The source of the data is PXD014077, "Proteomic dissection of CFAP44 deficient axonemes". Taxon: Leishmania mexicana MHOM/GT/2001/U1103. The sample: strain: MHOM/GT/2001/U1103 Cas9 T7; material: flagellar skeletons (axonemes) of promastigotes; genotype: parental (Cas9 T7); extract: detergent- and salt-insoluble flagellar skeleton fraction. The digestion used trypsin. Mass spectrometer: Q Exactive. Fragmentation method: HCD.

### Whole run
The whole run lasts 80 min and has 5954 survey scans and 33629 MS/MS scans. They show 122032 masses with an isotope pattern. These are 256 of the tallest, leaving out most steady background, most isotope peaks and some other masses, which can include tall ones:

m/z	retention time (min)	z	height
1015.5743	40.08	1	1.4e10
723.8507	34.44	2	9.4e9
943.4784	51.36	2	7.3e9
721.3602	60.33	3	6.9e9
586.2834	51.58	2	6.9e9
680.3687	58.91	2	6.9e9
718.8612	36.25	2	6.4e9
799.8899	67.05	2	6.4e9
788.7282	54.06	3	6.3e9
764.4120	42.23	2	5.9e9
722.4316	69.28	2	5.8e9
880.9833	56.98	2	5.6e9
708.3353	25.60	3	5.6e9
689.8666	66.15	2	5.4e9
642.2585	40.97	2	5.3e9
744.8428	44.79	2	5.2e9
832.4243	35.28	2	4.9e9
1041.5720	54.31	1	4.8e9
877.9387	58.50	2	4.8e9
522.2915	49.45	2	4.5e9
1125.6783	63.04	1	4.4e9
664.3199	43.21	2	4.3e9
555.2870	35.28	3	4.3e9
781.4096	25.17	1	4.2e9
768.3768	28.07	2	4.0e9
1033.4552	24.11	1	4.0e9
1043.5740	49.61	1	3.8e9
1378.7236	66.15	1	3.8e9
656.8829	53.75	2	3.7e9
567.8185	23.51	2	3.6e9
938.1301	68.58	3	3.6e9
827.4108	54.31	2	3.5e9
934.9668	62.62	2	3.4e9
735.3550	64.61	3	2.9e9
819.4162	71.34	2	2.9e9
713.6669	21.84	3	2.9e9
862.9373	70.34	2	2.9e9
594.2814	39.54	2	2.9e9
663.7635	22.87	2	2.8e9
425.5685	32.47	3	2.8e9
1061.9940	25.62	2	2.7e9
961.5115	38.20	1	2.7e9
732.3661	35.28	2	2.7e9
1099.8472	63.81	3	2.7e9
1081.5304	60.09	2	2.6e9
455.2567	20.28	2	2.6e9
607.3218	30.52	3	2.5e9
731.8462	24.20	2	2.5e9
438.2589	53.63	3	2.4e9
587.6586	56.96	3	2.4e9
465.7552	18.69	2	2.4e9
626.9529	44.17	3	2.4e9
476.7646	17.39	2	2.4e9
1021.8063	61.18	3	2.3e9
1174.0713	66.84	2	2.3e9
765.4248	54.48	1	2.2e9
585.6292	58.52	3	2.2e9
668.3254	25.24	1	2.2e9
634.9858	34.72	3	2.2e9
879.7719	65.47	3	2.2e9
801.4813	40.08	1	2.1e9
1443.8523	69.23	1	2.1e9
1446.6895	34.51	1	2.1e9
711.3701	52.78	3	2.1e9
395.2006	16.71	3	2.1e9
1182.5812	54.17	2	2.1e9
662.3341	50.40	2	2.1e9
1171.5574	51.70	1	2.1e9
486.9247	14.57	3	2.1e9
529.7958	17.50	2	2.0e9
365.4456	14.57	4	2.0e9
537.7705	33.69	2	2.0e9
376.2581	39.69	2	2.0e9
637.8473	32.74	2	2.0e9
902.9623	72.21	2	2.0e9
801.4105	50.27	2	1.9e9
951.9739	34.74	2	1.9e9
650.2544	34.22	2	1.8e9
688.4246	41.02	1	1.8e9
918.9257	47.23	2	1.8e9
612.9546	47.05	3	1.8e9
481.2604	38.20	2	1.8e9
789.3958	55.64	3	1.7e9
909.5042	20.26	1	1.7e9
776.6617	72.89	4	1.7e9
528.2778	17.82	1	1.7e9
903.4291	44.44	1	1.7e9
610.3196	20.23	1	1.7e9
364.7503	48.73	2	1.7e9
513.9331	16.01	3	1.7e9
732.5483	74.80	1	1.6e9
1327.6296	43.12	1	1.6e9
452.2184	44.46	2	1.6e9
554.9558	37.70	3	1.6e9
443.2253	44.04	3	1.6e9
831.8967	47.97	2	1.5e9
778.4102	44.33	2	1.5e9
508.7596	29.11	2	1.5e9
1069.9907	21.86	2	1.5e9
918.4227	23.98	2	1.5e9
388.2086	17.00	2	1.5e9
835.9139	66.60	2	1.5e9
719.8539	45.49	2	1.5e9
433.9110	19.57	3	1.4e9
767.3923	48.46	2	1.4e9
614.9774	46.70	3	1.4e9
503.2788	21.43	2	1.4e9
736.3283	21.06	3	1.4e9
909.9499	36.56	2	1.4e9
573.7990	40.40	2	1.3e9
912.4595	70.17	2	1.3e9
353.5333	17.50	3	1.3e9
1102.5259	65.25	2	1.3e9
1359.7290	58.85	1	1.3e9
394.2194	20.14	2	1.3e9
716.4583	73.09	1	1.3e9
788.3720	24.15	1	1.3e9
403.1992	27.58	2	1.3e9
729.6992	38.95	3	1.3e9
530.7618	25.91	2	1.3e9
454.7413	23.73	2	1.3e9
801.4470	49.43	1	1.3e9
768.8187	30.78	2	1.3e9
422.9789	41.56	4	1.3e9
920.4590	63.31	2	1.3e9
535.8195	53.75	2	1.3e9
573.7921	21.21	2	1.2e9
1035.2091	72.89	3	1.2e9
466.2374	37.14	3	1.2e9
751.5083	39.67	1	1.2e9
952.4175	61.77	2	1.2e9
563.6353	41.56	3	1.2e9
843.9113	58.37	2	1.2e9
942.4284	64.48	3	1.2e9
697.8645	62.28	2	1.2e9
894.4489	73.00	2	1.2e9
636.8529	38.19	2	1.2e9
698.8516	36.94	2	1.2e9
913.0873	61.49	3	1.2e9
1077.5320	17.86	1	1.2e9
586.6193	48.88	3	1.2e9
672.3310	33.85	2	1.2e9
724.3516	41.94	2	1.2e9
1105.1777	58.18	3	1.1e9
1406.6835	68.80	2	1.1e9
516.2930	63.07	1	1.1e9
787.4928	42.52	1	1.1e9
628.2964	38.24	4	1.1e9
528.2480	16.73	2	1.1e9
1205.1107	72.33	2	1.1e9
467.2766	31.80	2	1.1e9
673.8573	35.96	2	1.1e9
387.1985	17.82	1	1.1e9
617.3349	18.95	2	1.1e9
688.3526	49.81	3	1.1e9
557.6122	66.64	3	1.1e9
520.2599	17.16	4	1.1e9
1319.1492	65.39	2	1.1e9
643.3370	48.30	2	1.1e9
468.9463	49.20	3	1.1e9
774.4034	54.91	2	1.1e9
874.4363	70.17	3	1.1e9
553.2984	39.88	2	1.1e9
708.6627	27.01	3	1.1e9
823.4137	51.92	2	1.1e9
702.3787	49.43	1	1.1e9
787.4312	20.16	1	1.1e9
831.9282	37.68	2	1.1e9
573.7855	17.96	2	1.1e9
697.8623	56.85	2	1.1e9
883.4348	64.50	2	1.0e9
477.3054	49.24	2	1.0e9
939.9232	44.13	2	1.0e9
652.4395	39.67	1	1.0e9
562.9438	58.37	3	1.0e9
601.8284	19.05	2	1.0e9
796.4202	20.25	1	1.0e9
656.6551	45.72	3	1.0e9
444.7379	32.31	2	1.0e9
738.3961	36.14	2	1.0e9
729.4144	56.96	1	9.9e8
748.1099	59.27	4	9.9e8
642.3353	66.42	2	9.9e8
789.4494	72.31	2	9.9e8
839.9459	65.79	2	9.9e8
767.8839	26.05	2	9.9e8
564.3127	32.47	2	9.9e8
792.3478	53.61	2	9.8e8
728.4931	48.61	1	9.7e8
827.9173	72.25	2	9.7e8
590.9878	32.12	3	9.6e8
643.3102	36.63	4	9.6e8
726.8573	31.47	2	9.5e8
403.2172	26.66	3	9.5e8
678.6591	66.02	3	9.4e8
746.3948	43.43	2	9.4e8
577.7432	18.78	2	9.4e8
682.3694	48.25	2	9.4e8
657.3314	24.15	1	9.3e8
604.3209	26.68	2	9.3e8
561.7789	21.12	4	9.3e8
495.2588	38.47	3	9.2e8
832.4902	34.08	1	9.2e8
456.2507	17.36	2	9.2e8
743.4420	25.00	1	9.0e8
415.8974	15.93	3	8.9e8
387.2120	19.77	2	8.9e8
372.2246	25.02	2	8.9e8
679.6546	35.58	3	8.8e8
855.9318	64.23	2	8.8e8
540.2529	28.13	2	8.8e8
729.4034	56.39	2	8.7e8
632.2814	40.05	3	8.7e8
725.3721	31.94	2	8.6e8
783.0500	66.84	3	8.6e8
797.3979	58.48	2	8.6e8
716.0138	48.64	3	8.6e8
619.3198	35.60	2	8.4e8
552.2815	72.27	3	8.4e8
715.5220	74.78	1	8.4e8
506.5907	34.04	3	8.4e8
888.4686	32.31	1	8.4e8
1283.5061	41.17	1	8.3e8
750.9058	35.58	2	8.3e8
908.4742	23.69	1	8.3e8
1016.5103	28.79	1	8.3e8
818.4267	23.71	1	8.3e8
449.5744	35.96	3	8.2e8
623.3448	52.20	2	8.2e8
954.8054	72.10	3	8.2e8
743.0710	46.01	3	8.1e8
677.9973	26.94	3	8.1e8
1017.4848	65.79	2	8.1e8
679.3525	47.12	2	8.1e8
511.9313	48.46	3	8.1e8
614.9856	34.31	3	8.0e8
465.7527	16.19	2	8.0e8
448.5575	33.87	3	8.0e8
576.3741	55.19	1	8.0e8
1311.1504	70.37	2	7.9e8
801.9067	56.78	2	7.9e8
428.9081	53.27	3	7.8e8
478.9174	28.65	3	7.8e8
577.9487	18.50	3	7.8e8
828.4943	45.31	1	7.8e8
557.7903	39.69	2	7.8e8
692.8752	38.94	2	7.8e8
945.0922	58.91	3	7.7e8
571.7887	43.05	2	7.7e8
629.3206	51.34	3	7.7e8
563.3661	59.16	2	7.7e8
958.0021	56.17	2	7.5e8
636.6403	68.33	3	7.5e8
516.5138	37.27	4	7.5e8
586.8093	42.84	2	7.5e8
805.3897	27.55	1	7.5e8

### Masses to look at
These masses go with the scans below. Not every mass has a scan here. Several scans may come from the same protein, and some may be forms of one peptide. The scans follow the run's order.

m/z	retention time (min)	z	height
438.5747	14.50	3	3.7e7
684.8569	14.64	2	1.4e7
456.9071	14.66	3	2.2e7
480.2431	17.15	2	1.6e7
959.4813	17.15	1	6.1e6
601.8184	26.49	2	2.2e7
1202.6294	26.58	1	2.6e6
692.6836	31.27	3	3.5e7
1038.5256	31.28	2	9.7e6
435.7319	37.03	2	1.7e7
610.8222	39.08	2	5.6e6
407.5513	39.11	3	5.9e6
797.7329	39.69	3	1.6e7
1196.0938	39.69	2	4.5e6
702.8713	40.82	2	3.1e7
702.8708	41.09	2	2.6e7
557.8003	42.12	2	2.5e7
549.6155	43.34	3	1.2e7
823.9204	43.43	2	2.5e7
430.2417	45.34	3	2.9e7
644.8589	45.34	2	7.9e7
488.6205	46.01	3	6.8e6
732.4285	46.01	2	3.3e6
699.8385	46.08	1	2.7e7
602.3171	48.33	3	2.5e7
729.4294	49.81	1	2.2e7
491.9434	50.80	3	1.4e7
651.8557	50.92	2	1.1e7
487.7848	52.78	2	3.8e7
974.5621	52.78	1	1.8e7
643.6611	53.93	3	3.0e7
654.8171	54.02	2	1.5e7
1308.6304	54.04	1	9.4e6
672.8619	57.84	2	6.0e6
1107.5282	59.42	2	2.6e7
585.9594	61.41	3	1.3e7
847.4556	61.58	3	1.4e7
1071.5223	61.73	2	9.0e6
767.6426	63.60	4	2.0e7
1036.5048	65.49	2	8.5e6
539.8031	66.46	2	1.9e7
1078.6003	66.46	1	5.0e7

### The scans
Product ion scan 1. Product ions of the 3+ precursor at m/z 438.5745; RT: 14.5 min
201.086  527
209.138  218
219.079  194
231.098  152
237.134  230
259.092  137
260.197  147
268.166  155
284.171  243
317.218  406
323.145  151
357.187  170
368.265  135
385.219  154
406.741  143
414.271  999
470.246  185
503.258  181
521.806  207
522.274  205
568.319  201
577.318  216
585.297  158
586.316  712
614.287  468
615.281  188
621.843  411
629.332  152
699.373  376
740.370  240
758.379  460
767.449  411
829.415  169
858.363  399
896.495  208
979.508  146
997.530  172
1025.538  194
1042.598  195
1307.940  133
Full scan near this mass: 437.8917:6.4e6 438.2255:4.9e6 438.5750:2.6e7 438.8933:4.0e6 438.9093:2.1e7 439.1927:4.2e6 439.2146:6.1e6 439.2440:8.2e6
Best hit: AAEETNRKPGLK
Certainty: 90%
Alternatives: none
Source protein: Uncharacterized protein (LMXM_36_5100, E9ATU4)
Peaks accounted for:
414.27 y4
621.84 y11 2+
317.22 y3
577.32 y10-H2O 2+
521.81 y9 2+
1042.60 y9
268.17 PGL internal
260.20 y2

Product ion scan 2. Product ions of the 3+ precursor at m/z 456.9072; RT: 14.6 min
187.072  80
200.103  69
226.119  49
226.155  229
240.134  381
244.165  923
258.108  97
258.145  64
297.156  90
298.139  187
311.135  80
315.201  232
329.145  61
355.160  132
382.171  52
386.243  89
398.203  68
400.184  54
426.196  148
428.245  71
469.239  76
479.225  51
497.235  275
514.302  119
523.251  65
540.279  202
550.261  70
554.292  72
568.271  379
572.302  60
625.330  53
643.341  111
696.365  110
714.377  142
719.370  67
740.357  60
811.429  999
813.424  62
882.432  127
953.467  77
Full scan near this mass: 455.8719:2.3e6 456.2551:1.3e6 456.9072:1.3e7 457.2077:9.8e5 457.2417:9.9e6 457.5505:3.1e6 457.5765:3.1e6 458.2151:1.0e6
Best hit: TAAGEKPAEGAAAPK
Certainty: 99%
Alternatives: none
Source protein: Uncharacterized protein (LMXM_36_5100, E9ATU4)
Peaks accounted for:
811.43 y9
244.17 y2
240.13 AAP internal
497.24 PAEGAA internal
315.20 y3
226.16 y2-H2O
540.28 b6-H2O
298.14 PAE internal
426.20 PAEGA internal
714.38 y8
355.16 PAEG internal
514.30 y6
643.34 y7
696.37 y8-H2O
258.11 AGE internal
386.24 y4
187.07 GE internal
554.29 y12-H2O 2+
200.10 AAG internal
258.15 EK internal
329.15 AAGE internal
625.33 y7-H2O
226.12 b3-H2O

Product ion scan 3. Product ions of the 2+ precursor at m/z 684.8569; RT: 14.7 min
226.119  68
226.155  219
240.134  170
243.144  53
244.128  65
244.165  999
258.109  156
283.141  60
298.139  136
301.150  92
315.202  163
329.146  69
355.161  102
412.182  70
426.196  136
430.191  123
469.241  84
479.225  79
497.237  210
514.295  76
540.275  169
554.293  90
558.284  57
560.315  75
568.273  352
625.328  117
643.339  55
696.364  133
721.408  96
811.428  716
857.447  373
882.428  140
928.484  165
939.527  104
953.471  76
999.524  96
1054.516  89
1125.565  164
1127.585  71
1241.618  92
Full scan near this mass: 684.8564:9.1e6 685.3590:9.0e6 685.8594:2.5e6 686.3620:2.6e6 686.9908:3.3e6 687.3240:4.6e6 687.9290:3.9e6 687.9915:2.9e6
The same neutral mass as scan 2, at another charge and at about the same time. The peaks in common include scan 2's y2, y3, y6, y7 and y9.
Best hit: TAAGEKPAEGAAAPK
Certainty: 99%
Alternatives: none
Source protein: Uncharacterized protein (LMXM_36_5100, E9ATU4)
Peaks accounted for:
244.17 y2
811.43 y9
226.16 y2-H2O
497.24 PAEGAA internal
240.13 AAP internal
540.28 b6-H2O
1125.57 b13
315.20 y3
258.11 AGE internal
298.14 PAE internal
426.20 PAEGA internal
696.36 y8-H2O
430.19 b5
625.33 y7-H2O
939.53 y10
355.16 PAEG internal
301.15 b4
554.29 y12-H2O 2+
1054.52 b12
514.30 y6
412.18 b5-H2O
329.15 AAGE internal
226.12 b3-H2O
244.13 b3
283.14 b4-H2O
558.28 b6
643.34 y7

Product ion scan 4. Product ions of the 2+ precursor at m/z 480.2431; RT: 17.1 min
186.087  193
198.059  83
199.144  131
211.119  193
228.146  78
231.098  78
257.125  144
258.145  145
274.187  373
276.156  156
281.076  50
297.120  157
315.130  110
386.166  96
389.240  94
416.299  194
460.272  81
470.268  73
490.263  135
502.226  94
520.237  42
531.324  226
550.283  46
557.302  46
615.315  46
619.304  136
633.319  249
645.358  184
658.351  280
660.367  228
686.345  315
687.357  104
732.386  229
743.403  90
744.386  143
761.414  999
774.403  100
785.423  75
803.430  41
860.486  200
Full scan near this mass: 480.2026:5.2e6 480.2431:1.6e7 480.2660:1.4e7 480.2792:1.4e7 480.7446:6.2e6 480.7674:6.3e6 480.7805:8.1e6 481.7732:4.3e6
Best hit: NAEANAIEK
Certainty: 99%
Alternatives: none
Source protein: Putative 60S ribosomal protein L17 (LMXM_24_0040, E9AWJ4)
Peaks accounted for:
186.09 b2
645.36 y6
297.12 b3-H2O
276.16 y2
258.15 y2-H2O
257.13 ANA internal
315.13 b3
774.40 y7
386.17 b4
389.24 y3
460.27 y4
Looks chimeric with: ARLESEVR, 2+, precursor 480.27. Ions: b2 228.15, y2 274.19, y4 490.26, b5 557.30, y5 619.30, b6 686.35, y6 732.39

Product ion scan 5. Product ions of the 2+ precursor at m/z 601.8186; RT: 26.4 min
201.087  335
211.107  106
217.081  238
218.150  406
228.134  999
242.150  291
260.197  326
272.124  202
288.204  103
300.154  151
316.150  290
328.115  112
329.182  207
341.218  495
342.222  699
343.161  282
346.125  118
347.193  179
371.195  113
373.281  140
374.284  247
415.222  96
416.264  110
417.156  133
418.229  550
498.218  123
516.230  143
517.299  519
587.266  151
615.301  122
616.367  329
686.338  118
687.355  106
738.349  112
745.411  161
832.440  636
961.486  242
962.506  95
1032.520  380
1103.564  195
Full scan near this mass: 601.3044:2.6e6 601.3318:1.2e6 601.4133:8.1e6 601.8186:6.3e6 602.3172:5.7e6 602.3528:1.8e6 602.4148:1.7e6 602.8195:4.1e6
Best hit: VAAESEVVAEAK
Certainty: 99%
Alternatives: none
Source protein: Uncharacterized protein (LMXM_36_5100, E9ATU4)
Peaks accounted for:
832.44 y8
418.23 y4
517.30 y5
218.15 y2
1032.52 y10
201.09 AE internal
616.37 y6
242.15 b3
316.15 SEV internal
961.49 y9
217.08 ES internal
329.18 y3-H2O
272.12 AAE internal
1103.56 y11
347.19 y3
745.41 y7
300.15 VAE internal
587.27 b6
346.13 ESE internal
686.34 b7
371.20 b4
328.12 ESE-H2O internal
415.22 SEVV internal

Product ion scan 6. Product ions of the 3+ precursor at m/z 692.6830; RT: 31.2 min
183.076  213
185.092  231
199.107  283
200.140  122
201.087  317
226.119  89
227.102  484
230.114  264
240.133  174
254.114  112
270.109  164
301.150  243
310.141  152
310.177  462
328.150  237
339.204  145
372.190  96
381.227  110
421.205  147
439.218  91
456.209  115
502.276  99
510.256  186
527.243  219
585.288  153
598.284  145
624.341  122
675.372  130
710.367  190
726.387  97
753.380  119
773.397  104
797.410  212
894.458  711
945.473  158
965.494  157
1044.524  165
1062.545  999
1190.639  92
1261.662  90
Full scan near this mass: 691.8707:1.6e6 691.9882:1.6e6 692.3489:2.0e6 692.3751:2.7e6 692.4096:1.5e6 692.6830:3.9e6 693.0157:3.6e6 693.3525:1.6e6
Best hit: EASPETQAAKPAPSSLAEYK picked at isotope +1
Certainty: 99%
Alternatives: none
Source protein: Uncharacterized protein (LMXM_36_5100, E9ATU4)
Peaks accounted for:
1062.55 y10
894.46 y8
227.10 PE internal
310.18 y2
201.09 b2
199.11 PE-CO internal
230.11 TQ internal
301.15 TQA internal
328.15 PET internal
185.09 SP internal
527.24 PETQA internal
183.08 b2-H2O
797.41 y7
710.37 y6
510.26 y4
1044.52 y10-H2O
270.11 b3-H2O
965.49 y9
585.29 PSSLAE internal
310.14 PET-H2O internal
421.21 y3-H2O
598.28 PETQAA internal
200.14 AK internal
456.21 PETQ internal
372.19 TQAA internal
1190.64 y11
439.22 y3
1261.66 y12

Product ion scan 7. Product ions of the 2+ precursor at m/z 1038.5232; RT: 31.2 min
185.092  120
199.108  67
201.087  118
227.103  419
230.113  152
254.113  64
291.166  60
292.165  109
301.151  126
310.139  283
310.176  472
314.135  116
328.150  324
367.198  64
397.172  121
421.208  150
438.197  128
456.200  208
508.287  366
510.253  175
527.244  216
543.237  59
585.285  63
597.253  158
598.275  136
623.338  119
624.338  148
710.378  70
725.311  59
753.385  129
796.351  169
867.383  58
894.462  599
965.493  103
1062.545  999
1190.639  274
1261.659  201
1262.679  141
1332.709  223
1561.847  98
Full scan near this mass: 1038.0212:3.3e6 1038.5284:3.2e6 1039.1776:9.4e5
Best hit: EASPETQAAKPAPSSLAEYK picked at isotope +1
Certainty: 99%
Alternatives: none
Source protein: Uncharacterized protein (LMXM_36_5100, E9ATU4)
Peaks accounted for:
1062.55 y10
894.46 y8
310.18 y2
227.10 PE internal
328.15 PET internal
310.14 PET-H2O internal
1190.64 y11
1332.71 y13
527.24 PETQA internal
1261.66 y12
510.25 y4
796.35 b8-H2O
597.25 b6-H2O
230.11 TQ internal
421.21 y3-H2O
624.34 y5 iso1
301.15 TQA internal
185.09 SP internal
623.34 y5
201.09 b2
314.14 SPE internal
292.17 y2-H2O
965.49 y9
710.38 y6
199.11 PE-CO internal
585.29 PSSLAE internal
725.31 b7-H2O
867.38 b9-H2O

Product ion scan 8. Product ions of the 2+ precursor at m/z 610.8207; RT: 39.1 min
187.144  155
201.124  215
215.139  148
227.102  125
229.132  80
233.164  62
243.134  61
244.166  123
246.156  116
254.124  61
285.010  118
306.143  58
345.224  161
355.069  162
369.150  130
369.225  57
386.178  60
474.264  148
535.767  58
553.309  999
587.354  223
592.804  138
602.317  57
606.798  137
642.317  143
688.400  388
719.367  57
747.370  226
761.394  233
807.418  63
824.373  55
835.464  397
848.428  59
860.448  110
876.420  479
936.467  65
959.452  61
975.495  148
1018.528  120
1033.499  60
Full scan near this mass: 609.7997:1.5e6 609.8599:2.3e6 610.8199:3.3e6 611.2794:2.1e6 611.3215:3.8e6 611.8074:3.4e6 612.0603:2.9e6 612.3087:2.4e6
Best hit: DGGRFTLEVAR
Certainty: 99%
Alternatives: none
Source protein: Uncharacterized protein (LMXM_36_5100, E9ATU4)
Peaks accounted for:
553.31 y10 2+
876.42 b8
835.46 y7
688.40 y6
747.37 b7
587.35 y5
345.22 y3
187.14 TL-CO internal
474.26 y4
215.14 TL internal
975.50 b9
369.15 b4-NH3
246.16 y2
229.13 y2-NH3
243.13 LE internal
386.18 b4
848.43 a8
602.32 parent-NH3 2+

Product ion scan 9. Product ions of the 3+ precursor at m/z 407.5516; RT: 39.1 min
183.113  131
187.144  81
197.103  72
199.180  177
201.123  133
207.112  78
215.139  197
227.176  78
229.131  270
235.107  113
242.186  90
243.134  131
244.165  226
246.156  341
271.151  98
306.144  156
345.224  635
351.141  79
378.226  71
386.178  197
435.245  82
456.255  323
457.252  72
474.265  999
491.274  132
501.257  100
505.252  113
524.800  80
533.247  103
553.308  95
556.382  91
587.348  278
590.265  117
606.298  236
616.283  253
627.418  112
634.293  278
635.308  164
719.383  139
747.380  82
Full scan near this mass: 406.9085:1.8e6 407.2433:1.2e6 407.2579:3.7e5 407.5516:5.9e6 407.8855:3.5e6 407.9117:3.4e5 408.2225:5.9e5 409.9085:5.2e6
Same neutral mass as scan 8, at another charge and at about the same time. Recurring here: that scan's b4, b7, y2, y3, y4, y5 and y10 2+.
Best hit: DGGRFTLEVAR
Certainty: 99%
Alternatives: none
Source protein: Uncharacterized protein (LMXM_36_5100, E9ATU4)
Peaks accounted for:
474.27 y4
345.22 y3
246.16 y2
456.26 y4-H2O
587.35 y5
634.29 b6
229.13 y2-NH3
616.28 b6-H2O
606.30 a6
215.14 TL internal
386.18 b4
719.38 a7
243.13 LE internal
505.25 a5
533.25 b5
271.15 GGR internal
553.31 y10 2+
747.38 b7
187.14 TL-CO internal
524.80 y9 2+

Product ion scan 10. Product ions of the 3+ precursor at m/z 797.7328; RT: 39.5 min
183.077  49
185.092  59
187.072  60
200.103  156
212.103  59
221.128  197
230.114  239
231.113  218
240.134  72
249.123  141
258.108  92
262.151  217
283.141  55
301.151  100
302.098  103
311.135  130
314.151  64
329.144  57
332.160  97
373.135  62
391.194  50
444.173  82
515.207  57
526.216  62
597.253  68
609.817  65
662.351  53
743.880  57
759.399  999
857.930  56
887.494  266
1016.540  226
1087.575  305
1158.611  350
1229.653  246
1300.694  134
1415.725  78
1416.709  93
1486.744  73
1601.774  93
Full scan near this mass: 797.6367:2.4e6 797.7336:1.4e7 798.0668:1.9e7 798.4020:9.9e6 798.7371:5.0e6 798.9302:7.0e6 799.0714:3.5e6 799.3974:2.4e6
Best hit: FTTQAQLDADAAAAEKPATVESR
Certainty: 99%
Alternatives: none
Source protein: Uncharacterized protein (LMXM_36_5100, E9ATU4)
Peaks accounted for:
759.40 y7
1158.61 y11
1087.58 y10
887.49 y8
1229.65 y12
230.11 TQ internal
1016.54 y9
231.11 b2-H2O
262.15 y2
221.13 a2
200.10 QA internal
249.12 b2
1300.69 y13
302.10 DAD internal
301.15 TQA internal
332.16 b3-H2O
1601.77 y16
258.11 ADA internal
1415.73 y14
1486.74 y15
373.14 DADA internal
187.07 DA internal
212.10 TQ-H2O internal
743.88 y15 2+
329.14 ADAA internal
857.93 y17 2+
283.14 TQA-H2O internal
662.35 y6
391.19 y3

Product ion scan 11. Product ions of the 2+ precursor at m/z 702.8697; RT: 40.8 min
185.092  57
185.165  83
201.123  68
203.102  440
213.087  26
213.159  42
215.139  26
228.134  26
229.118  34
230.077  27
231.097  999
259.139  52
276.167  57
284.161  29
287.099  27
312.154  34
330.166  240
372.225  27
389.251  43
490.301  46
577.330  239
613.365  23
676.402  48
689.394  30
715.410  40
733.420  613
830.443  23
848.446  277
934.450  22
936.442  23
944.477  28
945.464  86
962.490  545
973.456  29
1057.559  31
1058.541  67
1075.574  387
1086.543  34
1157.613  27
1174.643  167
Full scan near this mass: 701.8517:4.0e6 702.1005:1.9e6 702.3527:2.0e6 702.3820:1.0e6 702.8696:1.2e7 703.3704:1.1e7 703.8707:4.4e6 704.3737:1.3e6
Best hit: TEVLNDGVSTLTR
Certainty: 99%
Alternatives: none
Source protein: Uncharacterized protein (LMXM_29_0240, E9B0E8)
Peaks accounted for:
231.10 b2
733.42 y7
962.49 y9
203.10 a2
1075.57 y10
848.45 y8
330.17 b3
577.33 y5
1174.64 y11
945.46 y9-NH3
185.17 VL-CO internal
201.12 EV-CO internal
1058.54 y10-NH3
276.17 y2
259.14 y2-NH3
676.40 y6
490.30 y4
389.25 y3
213.16 VL internal
715.41 y7-H2O
312.15 b3-H2O
229.12 EV internal
1057.56 y10-H2O
944.48 y9-H2O
230.08 ND internal
287.10 NDG internal
1157.61 y11-NH3
372.23 y3-NH3
228.13 LN internal
215.14 TL internal
213.09 b2-H2O
830.44 y8-H2O

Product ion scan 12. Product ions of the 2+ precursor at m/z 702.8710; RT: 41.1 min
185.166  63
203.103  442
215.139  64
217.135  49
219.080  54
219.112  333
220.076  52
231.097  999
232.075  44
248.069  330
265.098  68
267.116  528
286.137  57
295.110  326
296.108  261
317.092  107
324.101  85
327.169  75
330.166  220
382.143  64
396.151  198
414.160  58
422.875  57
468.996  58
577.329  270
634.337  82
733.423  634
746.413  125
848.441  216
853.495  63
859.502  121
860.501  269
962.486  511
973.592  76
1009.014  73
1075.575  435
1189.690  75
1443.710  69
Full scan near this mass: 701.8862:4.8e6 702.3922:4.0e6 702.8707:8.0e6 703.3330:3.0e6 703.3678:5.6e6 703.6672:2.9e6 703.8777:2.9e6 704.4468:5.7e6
The same precursor as scan 11 and at about the same time. Shared peaks include scan 11's b2, b3, y5, y7, y8, y9 and y10.
Best hit: TEVLNDGVSTLTR
Certainty: 99%
Alternatives: none
Source protein: Uncharacterized protein (LMXM_29_0240, E9B0E8)
Peaks accounted for:
231.10 b2
733.42 y7
962.49 y9
203.10 a2
1075.58 y10
577.33 y5
330.17 b3
848.44 y8
215.14 TL internal

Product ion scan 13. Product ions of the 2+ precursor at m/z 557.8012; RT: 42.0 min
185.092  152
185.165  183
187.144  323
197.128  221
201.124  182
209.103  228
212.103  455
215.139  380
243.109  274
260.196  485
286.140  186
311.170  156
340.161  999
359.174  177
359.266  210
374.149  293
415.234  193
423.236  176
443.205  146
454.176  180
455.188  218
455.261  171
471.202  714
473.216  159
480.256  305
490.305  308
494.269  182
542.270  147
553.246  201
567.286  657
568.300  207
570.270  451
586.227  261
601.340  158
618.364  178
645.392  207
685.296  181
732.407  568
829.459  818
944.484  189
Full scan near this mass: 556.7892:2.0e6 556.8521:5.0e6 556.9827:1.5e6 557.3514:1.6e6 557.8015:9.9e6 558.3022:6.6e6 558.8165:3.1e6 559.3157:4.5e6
Best hit: GLDPNQMVIK
Certainty: 99%
Alternatives: none
Source protein: Putative 60S ribosomal protein L17 (LMXM_24_0040, E9AWJ4)
Peaks accounted for:
340.16 PNQ internal
829.46 y7
471.20 PNQM internal
732.41 y6
260.20 y2
570.27 PNQMV internal
490.31 y4
374.15 NQM internal
455.19 DPNQ internal
359.27 y3
415.23 y7 2+
944.48 y8
286.14 b3
618.36 y5
359.17 QMV internal
473.22 NQMV internal
601.34 y5-NH3

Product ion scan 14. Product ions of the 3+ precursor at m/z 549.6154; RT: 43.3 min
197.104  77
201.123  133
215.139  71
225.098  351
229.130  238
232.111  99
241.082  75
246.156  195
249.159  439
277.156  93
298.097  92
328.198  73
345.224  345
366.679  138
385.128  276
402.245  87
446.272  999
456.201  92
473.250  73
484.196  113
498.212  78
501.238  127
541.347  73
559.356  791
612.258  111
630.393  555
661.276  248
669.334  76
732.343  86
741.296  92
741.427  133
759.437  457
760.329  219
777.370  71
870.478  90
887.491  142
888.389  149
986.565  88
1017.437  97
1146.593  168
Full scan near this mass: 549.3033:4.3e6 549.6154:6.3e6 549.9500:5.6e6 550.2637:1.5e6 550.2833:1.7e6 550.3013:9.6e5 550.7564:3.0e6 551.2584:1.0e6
Best hit: YLSHC(cam)VQEALTVAR
Certainty: 99%
Alternatives: none
Source protein: Uncharacterized protein (LMXM_36_5100, E9ATU4)
Peaks accounted for:
446.27 y4
559.36 y5
630.39 y6
759.44 y7
249.16 a2
225.10 SH internal
345.22 y3
385.13 SHC(cam) internal
661.28 b5
229.13 y2-NH3
246.16 y2
1146.59 y10
887.49 y8
741.43 y7-H2O
201.12 LS internal
484.20 SHC(cam)V internal
1017.44 b8
277.16 b2
298.10 HC(cam) internal
986.57 y9
498.21 LSHC(cam) internal
197.10 SH-CO internal
328.20 y3-NH3
541.35 y5-H2O
215.14 LT internal

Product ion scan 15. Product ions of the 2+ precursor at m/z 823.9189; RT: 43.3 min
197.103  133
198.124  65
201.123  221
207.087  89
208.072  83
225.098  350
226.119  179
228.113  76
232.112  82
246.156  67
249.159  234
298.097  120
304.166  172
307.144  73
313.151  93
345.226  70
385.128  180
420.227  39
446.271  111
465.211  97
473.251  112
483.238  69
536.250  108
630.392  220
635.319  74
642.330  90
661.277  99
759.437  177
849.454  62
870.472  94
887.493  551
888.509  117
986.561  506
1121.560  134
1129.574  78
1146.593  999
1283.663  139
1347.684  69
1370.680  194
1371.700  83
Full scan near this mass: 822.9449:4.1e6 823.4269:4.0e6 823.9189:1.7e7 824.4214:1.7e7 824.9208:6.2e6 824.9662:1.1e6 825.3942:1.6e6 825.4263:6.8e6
Same neutral mass as scan 14, at another charge and at about the same time. Shared peaks include scan 14's y2, y3, y4, y6, y7, y8, y9 and y10.
Best hit: YLSHC(cam)VQEALTVAR
Certainty: 99%
Alternatives: none
Source protein: Uncharacterized protein (LMXM_36_5100, E9ATU4)
Peaks accounted for:
1146.59 y10
887.49 y8
986.56 y9
225.10 SH internal
249.16 a2
201.12 LS internal
630.39 y6
1370.68 y12
385.13 SHC(cam) internal
759.44 y7
1283.66 y11
197.10 SH-CO internal
298.10 HC(cam) internal
446.27 y4
661.28 b5
870.47 y8-NH3
642.33 y11 2+
207.09 SH-H2O internal
1129.57 y10-NH3
345.23 y3
483.24 b4-H2O
246.16 y2

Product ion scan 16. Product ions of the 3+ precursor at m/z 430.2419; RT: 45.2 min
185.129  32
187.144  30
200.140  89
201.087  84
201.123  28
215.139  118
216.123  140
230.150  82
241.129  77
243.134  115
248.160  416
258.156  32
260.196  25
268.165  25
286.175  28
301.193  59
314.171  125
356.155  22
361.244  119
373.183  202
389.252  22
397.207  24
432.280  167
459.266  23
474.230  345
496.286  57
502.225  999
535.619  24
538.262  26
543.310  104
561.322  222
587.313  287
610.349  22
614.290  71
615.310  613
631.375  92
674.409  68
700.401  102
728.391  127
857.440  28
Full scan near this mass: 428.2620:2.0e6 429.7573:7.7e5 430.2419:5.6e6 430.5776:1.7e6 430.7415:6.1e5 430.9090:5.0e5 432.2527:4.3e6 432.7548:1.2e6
Best hit: TRDELLEAITK
Certainty: 99%
Alternatives: none
Source protein: Uncharacterized protein (LMXM_36_5100, E9ATU4)
Peaks accounted for:
502.23 b4
615.31 b5
248.16 y2
474.23 a4
587.31 a5
561.32 y5
373.18 b3
432.28 y4
728.39 b6
314.17 LEA internal
361.24 y3
215.14 IT internal
243.13 EL internal
543.31 y5-H2O
700.40 a6
201.09 EA internal
230.15 y2-H2O
241.13 b2-NH3
674.41 y6
185.13 AI internal
258.16 b2
187.14 IT-CO internal
286.18 AIT internal
857.44 b7
268.17 AIT-H2O internal
356.16 b3-NH3

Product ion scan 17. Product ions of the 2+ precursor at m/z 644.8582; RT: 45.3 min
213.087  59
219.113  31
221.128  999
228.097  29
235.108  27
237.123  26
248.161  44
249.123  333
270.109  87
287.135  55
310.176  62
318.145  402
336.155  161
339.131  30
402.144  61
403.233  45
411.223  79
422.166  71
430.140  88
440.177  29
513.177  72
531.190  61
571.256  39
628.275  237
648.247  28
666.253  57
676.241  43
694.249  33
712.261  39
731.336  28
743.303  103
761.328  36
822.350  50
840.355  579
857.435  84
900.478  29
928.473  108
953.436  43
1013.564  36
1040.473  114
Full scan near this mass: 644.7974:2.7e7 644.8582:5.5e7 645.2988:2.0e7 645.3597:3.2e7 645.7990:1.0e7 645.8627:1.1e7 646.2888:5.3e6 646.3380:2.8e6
Best hit: TRDELLEAITK
Certainty: 90%
Alternatives: none
Source protein: Uncharacterized protein (LMXM_36_5100, E9ATU4)
Peaks accounted for:
928.47 b8
857.44 b7
248.16 y2
1013.56 y9-H2O
900.48 a8
Looks chimeric with: TFSLPDGC(cam)TYK, 2+, precursor 644.80. Ions: b2 249.12, y2 310.18, b3 336.16, y3 411.22, y4 571.26, y5 628.28, y6 743.30, y7 840.36, y8 953.44, y9 1040.47

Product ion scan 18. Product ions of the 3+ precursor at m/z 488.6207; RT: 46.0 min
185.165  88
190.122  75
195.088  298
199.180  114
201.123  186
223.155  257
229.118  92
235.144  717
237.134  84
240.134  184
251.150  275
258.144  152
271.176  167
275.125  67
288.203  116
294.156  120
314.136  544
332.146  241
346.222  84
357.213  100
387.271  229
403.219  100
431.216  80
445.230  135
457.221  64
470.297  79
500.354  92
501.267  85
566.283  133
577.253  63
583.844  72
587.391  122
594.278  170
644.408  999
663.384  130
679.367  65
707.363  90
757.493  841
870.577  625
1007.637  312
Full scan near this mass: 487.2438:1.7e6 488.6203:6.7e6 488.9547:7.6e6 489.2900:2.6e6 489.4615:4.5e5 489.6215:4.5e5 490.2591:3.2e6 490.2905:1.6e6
Best hit: YVGHHLIGSLVLR
Certainty: 99%
Alternatives: none
Source protein: Uncharacterized protein (LMXM_36_5100, E9ATU4)
Peaks accounted for:
644.41 y6
757.49 y7
235.14 a2
870.58 y8
1007.64 y9
195.09 GH internal
251.15 HL internal
223.16 HL-CO internal
332.15 GHH internal
387.27 y3
201.12 SL internal
240.13 IGS-H2O internal
594.28 b5
271.18 y2-NH3
258.14 IGS internal
445.23 GHHL internal
566.28 a5
587.39 y5
294.16 VGH internal
288.20 y2
357.21 GSLV internal
500.35 y4
707.36 b6
431.22 VGHH internal
275.13 HH internal
679.37 a6
457.22 b4

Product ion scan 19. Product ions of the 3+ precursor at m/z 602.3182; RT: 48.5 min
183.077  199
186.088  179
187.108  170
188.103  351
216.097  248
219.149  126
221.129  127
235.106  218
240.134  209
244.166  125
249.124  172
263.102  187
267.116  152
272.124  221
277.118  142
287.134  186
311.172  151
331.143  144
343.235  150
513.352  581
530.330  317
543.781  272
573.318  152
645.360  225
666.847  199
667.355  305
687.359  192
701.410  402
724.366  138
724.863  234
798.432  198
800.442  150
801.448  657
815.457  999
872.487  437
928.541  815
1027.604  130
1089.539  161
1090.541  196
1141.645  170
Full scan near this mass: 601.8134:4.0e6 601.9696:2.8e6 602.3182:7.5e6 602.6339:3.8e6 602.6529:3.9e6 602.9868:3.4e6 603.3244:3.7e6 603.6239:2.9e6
Best hit: NTFETANVINGMPLRK
Certainty: 90%
Alternatives: none
Source protein: Putative 60S ribosomal protein L17 (LMXM_24_0040, E9AWJ4)
Peaks accounted for:
815.46 y7
928.54 y8
513.35 y4
701.41 y6
188.10 a2
216.10 b2
798.43 y7-NH3
287.13 TAN internal
1141.65 y10
1027.60 y9

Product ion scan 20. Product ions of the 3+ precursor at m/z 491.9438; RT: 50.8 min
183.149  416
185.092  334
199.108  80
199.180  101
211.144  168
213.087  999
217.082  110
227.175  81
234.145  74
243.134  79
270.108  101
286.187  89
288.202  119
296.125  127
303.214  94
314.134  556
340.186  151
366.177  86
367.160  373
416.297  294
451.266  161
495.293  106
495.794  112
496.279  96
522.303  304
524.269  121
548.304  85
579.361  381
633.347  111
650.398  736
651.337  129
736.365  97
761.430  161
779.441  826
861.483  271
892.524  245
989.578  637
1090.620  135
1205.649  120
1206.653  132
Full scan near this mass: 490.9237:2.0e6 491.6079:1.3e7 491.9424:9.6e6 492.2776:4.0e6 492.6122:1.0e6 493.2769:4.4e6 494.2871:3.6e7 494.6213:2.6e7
Best hit: AVPDTPIEAYLRK picked at isotope +1
Certainty: 99%
Alternatives: none
Source protein: Uncharacterized protein (LMXM_36_5100, E9ATU4)
Peaks accounted for:
213.09 PD internal
779.44 y6
650.40 y5
989.58 y8
314.13 PDT internal
183.15 PI-CO internal
579.36 y4
185.09 PD-CO internal
416.30 y3
892.52 y7
211.14 PI internal
761.43 y6-H2O
340.19 PIE internal
1090.62 y9
1206.65 y10 iso1
296.13 PDT-H2O internal
524.27 PDTPI internal
1205.65 y10
495.79 y8 2+ iso1
217.08 DT internal
495.29 y8 2+
303.21 y2
286.19 y2-NH3
199.11 TP internal
243.13 IE internal

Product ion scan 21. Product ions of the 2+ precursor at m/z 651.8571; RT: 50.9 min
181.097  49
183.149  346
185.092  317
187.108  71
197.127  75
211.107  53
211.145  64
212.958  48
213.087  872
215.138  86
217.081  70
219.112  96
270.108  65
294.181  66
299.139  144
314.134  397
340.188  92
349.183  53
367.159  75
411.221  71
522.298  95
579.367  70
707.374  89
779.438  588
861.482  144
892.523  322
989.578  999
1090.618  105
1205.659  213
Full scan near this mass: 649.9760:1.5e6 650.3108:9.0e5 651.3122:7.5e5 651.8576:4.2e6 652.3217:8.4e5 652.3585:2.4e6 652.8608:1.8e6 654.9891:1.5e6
Best hit: PDTPIEAYLRK
Certainty: 99%
Alternatives: none
Source protein: Uncharacterized protein (LMXM_36_5100, E9ATU4)
Peaks accounted for:
989.58 y8
213.09 b2
779.44 y6
314.13 b3
183.15 PI-CO internal
892.52 y7
185.09 a2
1205.66 y10
1090.62 y9
340.19 PIE internal
411.22 PIEA internal
217.08 DT internal
579.37 y4
211.15 PI internal

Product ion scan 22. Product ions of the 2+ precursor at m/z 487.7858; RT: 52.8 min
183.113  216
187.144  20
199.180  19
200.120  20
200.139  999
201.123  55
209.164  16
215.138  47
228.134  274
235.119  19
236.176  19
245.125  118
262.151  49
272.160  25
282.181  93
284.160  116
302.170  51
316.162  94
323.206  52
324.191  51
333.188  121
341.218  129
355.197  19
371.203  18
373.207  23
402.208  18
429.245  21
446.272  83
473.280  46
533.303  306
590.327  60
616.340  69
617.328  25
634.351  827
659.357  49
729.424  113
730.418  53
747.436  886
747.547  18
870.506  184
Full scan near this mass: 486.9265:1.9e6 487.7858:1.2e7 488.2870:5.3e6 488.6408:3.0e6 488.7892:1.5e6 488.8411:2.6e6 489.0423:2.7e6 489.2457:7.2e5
Best hit: NLLTSLASR
Certainty: 99%
Alternatives: none
Source protein: Uncharacterized protein (LMXM_36_5100, E9ATU4)
Peaks accounted for:
200.14 a2
747.44 y7
634.35 y6
533.30 y5
228.13 b2
183.11 SL-H2O internal
341.22 b3
333.19 y3
245.13 y2-NH3
284.16 LTS-H2O internal
729.42 y7-H2O
316.16 y3-NH3
446.27 y4
616.34 y6-H2O
201.12 SL internal
323.21 b3-H2O
302.17 LTS internal
324.19 b3-NH3
262.15 y2
215.14 LT internal
617.33 y6-NH3
272.16 SLA internal
373.21 TSLA internal
429.25 y4-NH3
187.14 LT-CO internal

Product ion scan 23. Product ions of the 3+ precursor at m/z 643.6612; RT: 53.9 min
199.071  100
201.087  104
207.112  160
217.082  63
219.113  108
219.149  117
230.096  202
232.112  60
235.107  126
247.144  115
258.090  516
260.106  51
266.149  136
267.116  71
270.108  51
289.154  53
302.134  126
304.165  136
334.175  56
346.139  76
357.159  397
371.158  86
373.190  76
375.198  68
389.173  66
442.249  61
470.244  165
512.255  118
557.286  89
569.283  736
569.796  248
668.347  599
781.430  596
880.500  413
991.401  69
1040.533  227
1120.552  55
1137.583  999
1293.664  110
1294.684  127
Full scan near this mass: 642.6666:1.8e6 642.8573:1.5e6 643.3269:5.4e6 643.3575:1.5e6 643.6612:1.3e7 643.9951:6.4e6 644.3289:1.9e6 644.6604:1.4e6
Best hit: TAESFVGVPC(cam)VIVGHAER picked at isotope +1
Certainty: 99%
Alternatives: none
Source protein: Uncharacterized protein (LMXM_36_5100, E9ATU4)
Peaks accounted for:
1137.58 y10
569.28 y5
668.35 y6
781.43 y7
258.09 PC(cam) internal
880.50 y8
357.16 VPC(cam) internal
1040.53 y9
230.10 PC(cam)-CO internal
470.24 PC(cam)VI internal
207.11 SF-CO internal
304.17 y2
235.11 SF internal
302.13 b3
512.26 y4
219.15 FV-CO internal
247.14 FV internal
1293.66 y12
201.09 AE internal
199.07 ES-H2O internal
371.16 b4-H2O
373.19 C(cam)VI internal
375.20 y3
217.08 ES internal
232.11 C(cam)V-CO internal
334.18 SFV internal
1120.55 y10-NH3
260.11 C(cam)V internal

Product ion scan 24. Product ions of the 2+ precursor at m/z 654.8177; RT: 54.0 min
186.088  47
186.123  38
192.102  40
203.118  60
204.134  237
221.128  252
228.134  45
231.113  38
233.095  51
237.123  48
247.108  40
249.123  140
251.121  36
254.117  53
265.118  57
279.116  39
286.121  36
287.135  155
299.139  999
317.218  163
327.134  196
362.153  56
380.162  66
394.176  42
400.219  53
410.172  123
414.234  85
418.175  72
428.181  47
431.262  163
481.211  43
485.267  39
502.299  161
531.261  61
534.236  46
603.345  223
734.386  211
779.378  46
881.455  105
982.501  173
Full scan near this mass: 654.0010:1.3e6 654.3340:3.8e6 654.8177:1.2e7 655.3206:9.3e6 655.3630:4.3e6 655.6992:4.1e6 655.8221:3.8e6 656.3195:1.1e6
Best hit: YYTFMTANLGK
Certainty: 99%
Alternatives: none
Source protein: Uncharacterized protein (LMXM_36_5100, E9ATU4)
Peaks accounted for:
299.14 a2
221.13 TF-CO internal
204.13 y2
603.35 y6
734.39 y7
327.13 b2
982.50 y9
431.26 y4
317.22 y3
502.30 y5
287.14 TAN internal
249.12 TF internal
410.17 b3-H2O
881.46 y8
414.23 y4-NH3
418.18 MTAN internal
380.16 TFM internal
265.12 YT internal
362.15 TFM-H2O internal
400.22 TANL internal
233.10 MT internal
237.12 YT-CO internal
186.09 AN internal
428.18 b3
228.13 NL internal
481.21 TFMT internal
247.11 YT-H2O internal
485.27 y5-NH3
279.12 FM internal
231.11 TF-H2O internal
186.12 y2-H2O
251.12 FM-CO internal

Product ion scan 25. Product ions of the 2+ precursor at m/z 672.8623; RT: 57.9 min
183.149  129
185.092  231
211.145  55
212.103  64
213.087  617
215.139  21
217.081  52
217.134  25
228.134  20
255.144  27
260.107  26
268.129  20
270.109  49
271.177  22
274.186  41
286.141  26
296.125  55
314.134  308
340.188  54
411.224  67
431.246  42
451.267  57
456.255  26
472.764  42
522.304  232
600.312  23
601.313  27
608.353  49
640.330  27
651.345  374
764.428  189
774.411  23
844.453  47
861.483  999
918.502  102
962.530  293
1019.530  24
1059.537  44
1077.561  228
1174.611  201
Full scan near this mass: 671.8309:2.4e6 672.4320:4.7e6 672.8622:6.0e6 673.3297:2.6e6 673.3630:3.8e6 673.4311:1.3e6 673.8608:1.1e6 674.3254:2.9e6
Best hit: AVPDTPIEAYLR
Certainty: 99%
Alternatives: none
Source protein: Uncharacterized protein (LMXM_36_5100, E9ATU4)
Peaks accounted for:
861.48 y7
213.09 PD internal
651.35 y5
314.13 PDT internal
962.53 y8
522.30 y4
185.09 PD-CO internal
1077.56 y9
1174.61 y10
764.43 y6
183.15 PI-CO internal
411.22 PIEA internal
451.27 y3
211.15 PI internal
296.13 PDT-H2O internal
340.19 PIE internal
217.08 DT internal
844.45 y7-NH3
472.76 y8-H2O 2+
431.25 y7 2+
271.18 y2-NH3

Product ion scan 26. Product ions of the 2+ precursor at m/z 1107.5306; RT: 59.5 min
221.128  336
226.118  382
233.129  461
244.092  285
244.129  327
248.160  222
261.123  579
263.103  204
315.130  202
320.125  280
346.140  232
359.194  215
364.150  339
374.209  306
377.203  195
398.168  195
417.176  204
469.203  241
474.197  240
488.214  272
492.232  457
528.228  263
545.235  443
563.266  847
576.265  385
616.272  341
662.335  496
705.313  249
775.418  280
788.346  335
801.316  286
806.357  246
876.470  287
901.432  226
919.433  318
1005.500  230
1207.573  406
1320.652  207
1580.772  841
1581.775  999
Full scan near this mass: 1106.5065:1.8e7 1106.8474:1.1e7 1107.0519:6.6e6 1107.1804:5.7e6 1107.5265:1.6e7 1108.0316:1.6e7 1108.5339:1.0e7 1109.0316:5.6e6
Best hit: AATFDGAPYLSDETLVADETK
Certainty: 99%
Alternatives: none
Source protein: Uncharacterized protein (LMXM_29_0240, E9B0E8)
Peaks accounted for:
1581.78 y14 iso1
563.27 y5
1580.77 y14
261.12 PY internal
662.34 y6
233.13 PY-CO internal
492.23 y4
545.24 b6-H2O
1207.57 y11
576.27 PYLSD internal
226.12 b3-H2O
616.27 b7-H2O
364.15 TFD internal
244.13 b3
374.21 PYL internal
876.47 y8
244.09 DGA internal
320.13 FDG internal
775.42 y7
488.21 b5-H2O
705.31 PYLSDE internal
346.14 TFD-H2O internal
1005.50 y9
248.16 y2
359.19 y3-H2O
1320.65 y12
263.10 FD internal
377.20 y3

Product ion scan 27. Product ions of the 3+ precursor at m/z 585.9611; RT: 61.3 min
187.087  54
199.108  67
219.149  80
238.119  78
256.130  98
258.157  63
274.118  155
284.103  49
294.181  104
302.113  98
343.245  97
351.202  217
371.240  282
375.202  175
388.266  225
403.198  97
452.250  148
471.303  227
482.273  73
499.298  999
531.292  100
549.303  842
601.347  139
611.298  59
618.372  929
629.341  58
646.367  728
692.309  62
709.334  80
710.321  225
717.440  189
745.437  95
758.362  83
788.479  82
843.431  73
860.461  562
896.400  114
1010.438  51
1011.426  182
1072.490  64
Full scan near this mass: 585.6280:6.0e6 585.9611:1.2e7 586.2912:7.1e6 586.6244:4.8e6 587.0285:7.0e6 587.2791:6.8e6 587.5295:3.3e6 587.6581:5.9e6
Best hit: no reliable match

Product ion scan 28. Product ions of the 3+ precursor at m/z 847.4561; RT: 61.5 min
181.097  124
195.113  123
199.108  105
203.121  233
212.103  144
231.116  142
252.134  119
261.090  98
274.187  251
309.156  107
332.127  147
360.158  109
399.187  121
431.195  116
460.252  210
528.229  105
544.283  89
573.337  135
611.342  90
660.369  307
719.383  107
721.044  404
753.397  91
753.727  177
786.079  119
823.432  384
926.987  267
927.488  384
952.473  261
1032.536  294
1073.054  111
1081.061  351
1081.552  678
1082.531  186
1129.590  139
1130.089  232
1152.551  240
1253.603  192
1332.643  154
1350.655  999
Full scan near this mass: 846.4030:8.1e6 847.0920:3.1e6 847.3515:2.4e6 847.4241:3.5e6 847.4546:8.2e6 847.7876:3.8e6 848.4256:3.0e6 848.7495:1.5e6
Best hit: IAPPPPNPEANPLNRIEWSASLR picked at isotope +1
Certainty: 90%
Alternatives: none
Source protein: Uncharacterized protein (LMXM_36_5100, E9ATU4)
Peaks accounted for:
927.49 y16 2+ iso1
1081.06 y19 2+
1032.54 y18 2+
926.99 y16 2+
1130.09 y20 2+ iso1
753.73 y20 3+ iso1
1129.59 y20 2+
573.34 b6
719.38 y6
309.16 PPN internal
753.40 y20 3+

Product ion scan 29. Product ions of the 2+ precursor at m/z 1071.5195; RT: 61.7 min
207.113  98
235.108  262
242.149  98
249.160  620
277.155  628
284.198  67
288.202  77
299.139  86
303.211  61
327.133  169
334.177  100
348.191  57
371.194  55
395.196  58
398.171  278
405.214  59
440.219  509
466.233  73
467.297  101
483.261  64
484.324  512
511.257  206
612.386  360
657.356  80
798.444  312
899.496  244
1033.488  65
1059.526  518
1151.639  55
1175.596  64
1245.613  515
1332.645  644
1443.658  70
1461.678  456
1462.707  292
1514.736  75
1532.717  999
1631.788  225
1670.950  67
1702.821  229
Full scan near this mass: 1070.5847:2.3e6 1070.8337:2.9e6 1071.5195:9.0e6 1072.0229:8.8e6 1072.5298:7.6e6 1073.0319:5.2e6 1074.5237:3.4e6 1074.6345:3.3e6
Best hit: LYYAVAESWC(cam)TGEQPVLR
Certainty: 99%
Alternatives: none
Source protein: Uncharacterized protein (LMXM_36_5100, E9ATU4)
Peaks accounted for:
1532.72 y13
1332.65 y11
277.16 b2
249.16 a2
1059.53 y9
1245.61 y10
484.32 y4
440.22 b3
1461.68 y12
612.39 y5
798.44 y7
398.17 YYA internal
235.11 YA internal
899.50 y8
1702.82 y15
1631.79 y14
511.26 b4
327.13 YY internal
467.30 y4-NH3
334.18 YAV internal
242.15 AVA internal
207.11 YA-CO internal
299.14 YY-CO internal
288.20 y2
1443.66 y12-H2O
483.26 a4
405.21 YAVA internal
371.19 AVAE internal

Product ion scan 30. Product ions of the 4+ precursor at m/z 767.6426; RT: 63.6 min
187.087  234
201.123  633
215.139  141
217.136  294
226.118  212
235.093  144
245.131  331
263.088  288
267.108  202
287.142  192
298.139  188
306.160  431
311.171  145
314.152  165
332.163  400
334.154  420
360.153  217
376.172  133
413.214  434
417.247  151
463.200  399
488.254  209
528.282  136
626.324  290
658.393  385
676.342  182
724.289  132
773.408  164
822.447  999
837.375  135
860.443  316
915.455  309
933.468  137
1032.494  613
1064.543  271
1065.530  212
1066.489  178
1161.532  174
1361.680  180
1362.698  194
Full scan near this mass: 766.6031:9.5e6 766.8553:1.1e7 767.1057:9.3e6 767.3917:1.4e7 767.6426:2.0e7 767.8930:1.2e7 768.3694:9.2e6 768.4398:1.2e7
Best hit: SLMMLLTPFDKPQTTPAEGGQPVNVHEK picked at isotope +2
Certainty: 90%
Alternatives: none
Source protein: Uncharacterized protein (LMXM_36_5100, E9ATU4)
Peaks accounted for:
822.45 y7
201.12 b2
413.21 y3
332.16 b3
463.20 b4
626.32 y5
1064.54 y10
360.15 PFD internal
488.25 y14 3+
298.14 PAE internal
676.34 PVNVHE internal
1361.68 y13
314.15 b3-H2O
311.17 PVN internal
933.47 y8-NH3
376.17 LMM internal

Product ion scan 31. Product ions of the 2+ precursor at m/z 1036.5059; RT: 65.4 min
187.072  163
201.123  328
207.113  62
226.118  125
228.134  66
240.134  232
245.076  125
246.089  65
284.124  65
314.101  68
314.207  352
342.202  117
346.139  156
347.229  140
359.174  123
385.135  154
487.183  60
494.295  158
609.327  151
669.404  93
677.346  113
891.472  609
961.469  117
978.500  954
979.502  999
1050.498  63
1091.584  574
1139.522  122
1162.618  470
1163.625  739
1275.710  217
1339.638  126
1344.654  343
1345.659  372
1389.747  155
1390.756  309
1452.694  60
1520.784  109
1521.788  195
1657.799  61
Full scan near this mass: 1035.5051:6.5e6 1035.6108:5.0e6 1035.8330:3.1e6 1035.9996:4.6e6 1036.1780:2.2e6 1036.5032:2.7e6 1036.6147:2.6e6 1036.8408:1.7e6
Best hit: ADESFMNLAISPSGNYVVR picked at isotope +2
Certainty: 90%
Alternatives: none
Source protein: Uncharacterized protein (LMXM_36_5100, E9ATU4)
Peaks accounted for:
979.50 y9 iso1
978.50 y9
1163.63 y11 iso1
891.47 y8
1091.58 y10
1162.62 y11
1390.76 y13 iso1
1275.71 y12
1521.79 y14 iso1
187.07 b2
1389.75 y13
385.14 b4-H2O
359.17 MNL internal
961.47 y9-NH3
1520.78 y14

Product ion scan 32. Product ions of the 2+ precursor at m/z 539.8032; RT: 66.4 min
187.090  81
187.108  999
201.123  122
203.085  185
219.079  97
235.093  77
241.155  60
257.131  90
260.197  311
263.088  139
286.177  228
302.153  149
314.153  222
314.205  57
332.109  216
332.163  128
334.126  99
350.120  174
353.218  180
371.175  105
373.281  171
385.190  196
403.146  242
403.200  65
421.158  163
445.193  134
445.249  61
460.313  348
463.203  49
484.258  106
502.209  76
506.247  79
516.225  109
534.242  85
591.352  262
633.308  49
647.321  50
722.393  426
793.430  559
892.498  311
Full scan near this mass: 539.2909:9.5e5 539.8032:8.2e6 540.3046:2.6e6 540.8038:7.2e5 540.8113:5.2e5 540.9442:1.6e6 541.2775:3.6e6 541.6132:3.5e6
Best hit: SVVAMMSLLK
Certainty: 99%
Alternatives: none
Source protein: Putative 60S ribosomal protein L17 (LMXM_24_0040, E9AWJ4)
Peaks accounted for:
187.11 b2
793.43 y7
722.39 y6
460.31 y4
260.20 y2
892.50 y8
591.35 y5
286.18 b3
314.15 MSL-H2O internal
332.11 MMS-H2O internal
203.09 AM internal
350.12 MMS internal
373.28 y3
421.16 AMMS internal
302.15 VAM internal
263.09 MM internal
332.16 MSL internal
201.12 SL internal
334.13 AMM internal
219.08 MS internal
235.09 MM-CO internal
445.25 MSLL internal
314.21 SLL internal
463.20 MMSL internal

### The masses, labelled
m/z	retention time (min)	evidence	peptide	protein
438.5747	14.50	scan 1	AAEETNRKPGLK	Uncharacterized protein (E9ATU4)
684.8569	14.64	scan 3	TAAGEKPAEGAAAPK	Uncharacterized protein (E9ATU4)
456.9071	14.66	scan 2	TAAGEKPAEGAAAPK	Uncharacterized protein (E9ATU4)
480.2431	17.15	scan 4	NAEANAIEK	Putative 60S ribosomal protein L17 (E9AWJ4)
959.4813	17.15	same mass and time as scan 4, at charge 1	NAEANAIEK	Putative 60S ribosomal protein L17 (E9AWJ4)
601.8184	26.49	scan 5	VAAESEVVAEAK	Uncharacterized protein (E9ATU4)
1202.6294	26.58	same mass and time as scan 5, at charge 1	VAAESEVVAEAK	Uncharacterized protein (E9ATU4)
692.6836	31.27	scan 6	EASPETQAAKPAPSSLAEYK picked at isotope +1	Uncharacterized protein (E9ATU4)
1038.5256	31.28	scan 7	EASPETQAAKPAPSSLAEYK picked at isotope +1	Uncharacterized protein (E9ATU4)
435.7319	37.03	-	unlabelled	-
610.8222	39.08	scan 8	DGGRFTLEVAR	Uncharacterized protein (E9ATU4)
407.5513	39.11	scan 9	DGGRFTLEVAR	Uncharacterized protein (E9ATU4)
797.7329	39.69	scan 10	FTTQAQLDADAAAAEKPATVESR	Uncharacterized protein (E9ATU4)
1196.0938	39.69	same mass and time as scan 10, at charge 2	FTTQAQLDADAAAAEKPATVESR	Uncharacterized protein (E9ATU4)
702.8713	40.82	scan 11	TEVLNDGVSTLTR	Uncharacterized protein (E9B0E8)
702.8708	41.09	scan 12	TEVLNDGVSTLTR	Uncharacterized protein (E9B0E8)
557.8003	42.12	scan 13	GLDPNQMVIK	Putative 60S ribosomal protein L17 (E9AWJ4)
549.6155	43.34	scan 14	YLSHC(cam)VQEALTVAR	Uncharacterized protein (E9ATU4)
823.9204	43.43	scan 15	YLSHC(cam)VQEALTVAR	Uncharacterized protein (E9ATU4)
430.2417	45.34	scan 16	TRDELLEAITK	Uncharacterized protein (E9ATU4)
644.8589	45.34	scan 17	TRDELLEAITK	Uncharacterized protein (E9ATU4)
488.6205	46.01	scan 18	YVGHHLIGSLVLR	Uncharacterized protein (E9ATU4)
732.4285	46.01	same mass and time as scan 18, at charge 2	YVGHHLIGSLVLR	Uncharacterized protein (E9ATU4)
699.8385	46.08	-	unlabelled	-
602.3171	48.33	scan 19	NTFETANVINGMPLRK	Putative 60S ribosomal protein L17 (E9AWJ4)
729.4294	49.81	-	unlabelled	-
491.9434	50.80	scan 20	AVPDTPIEAYLRK picked at isotope +1	Uncharacterized protein (E9ATU4)
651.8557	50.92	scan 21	PDTPIEAYLRK	Uncharacterized protein (E9ATU4)
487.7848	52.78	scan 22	NLLTSLASR	Uncharacterized protein (E9ATU4)
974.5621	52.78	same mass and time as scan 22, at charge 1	NLLTSLASR	Uncharacterized protein (E9ATU4)
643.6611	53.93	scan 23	TAESFVGVPC(cam)VIVGHAER picked at isotope +1	Uncharacterized protein (E9ATU4)
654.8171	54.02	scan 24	YYTFMTANLGK	Uncharacterized protein (E9ATU4)
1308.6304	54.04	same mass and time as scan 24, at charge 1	YYTFMTANLGK	Uncharacterized protein (E9ATU4)
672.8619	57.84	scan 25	AVPDTPIEAYLR	Uncharacterized protein (E9ATU4)
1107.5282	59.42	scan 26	AATFDGAPYLSDETLVADETK	Uncharacterized protein (E9B0E8)
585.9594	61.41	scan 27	unlabelled	-
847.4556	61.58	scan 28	IAPPPPNPEANPLNRIEWSASLR picked at isotope +1	Uncharacterized protein (E9ATU4)
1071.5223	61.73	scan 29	LYYAVAESWC(cam)TGEQPVLR	Uncharacterized protein (E9ATU4)
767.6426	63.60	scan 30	SLMMLLTPFDKPQTTPAEGGQPVNVHEK picked at isotope +2	Uncharacterized protein (E9ATU4)
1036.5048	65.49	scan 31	ADESFMNLAISPSGNYVVR picked at isotope +2	Uncharacterized protein (E9ATU4)
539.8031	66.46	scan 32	SVVAMMSLLK	Putative 60S ribosomal protein L17 (E9AWJ4)
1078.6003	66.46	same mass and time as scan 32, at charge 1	SVVAMMSLLK	Putative 60S ribosomal protein L17 (E9AWJ4)

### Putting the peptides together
- Scans 1, 2, 3, 5, 6, 7, 8, 9, 10, 14, 15, 16, 17, 18, 20, 21, 22, 23, 24, 25, 28, 29, 30 and 31: 19 peptides of Uncharacterized protein (LMXM_36_5100, E9ATU4). These scans cover residues 329-346, 366-404, 471-485, 519-541, 624-635, 665-684, 694-711, 717-739, 742-754, 812-833, 850-863, 867-877, 883-901, 915-926 and 932-942 of its 984 residues.
- Scans 4, 13, 19 and 32: 4 peptides of Putative 60S ribosomal protein L17 (LMXM_24_0040, E9AWJ4). These scans cover residues 28-43 and 87-115 of its 166 residues.
- Scans 11, 12 and 26: 2 peptides of Uncharacterized protein (LMXM_29_0240, E9B0E8). These scans cover residues 227-247 and 314-326 of its 583 residues.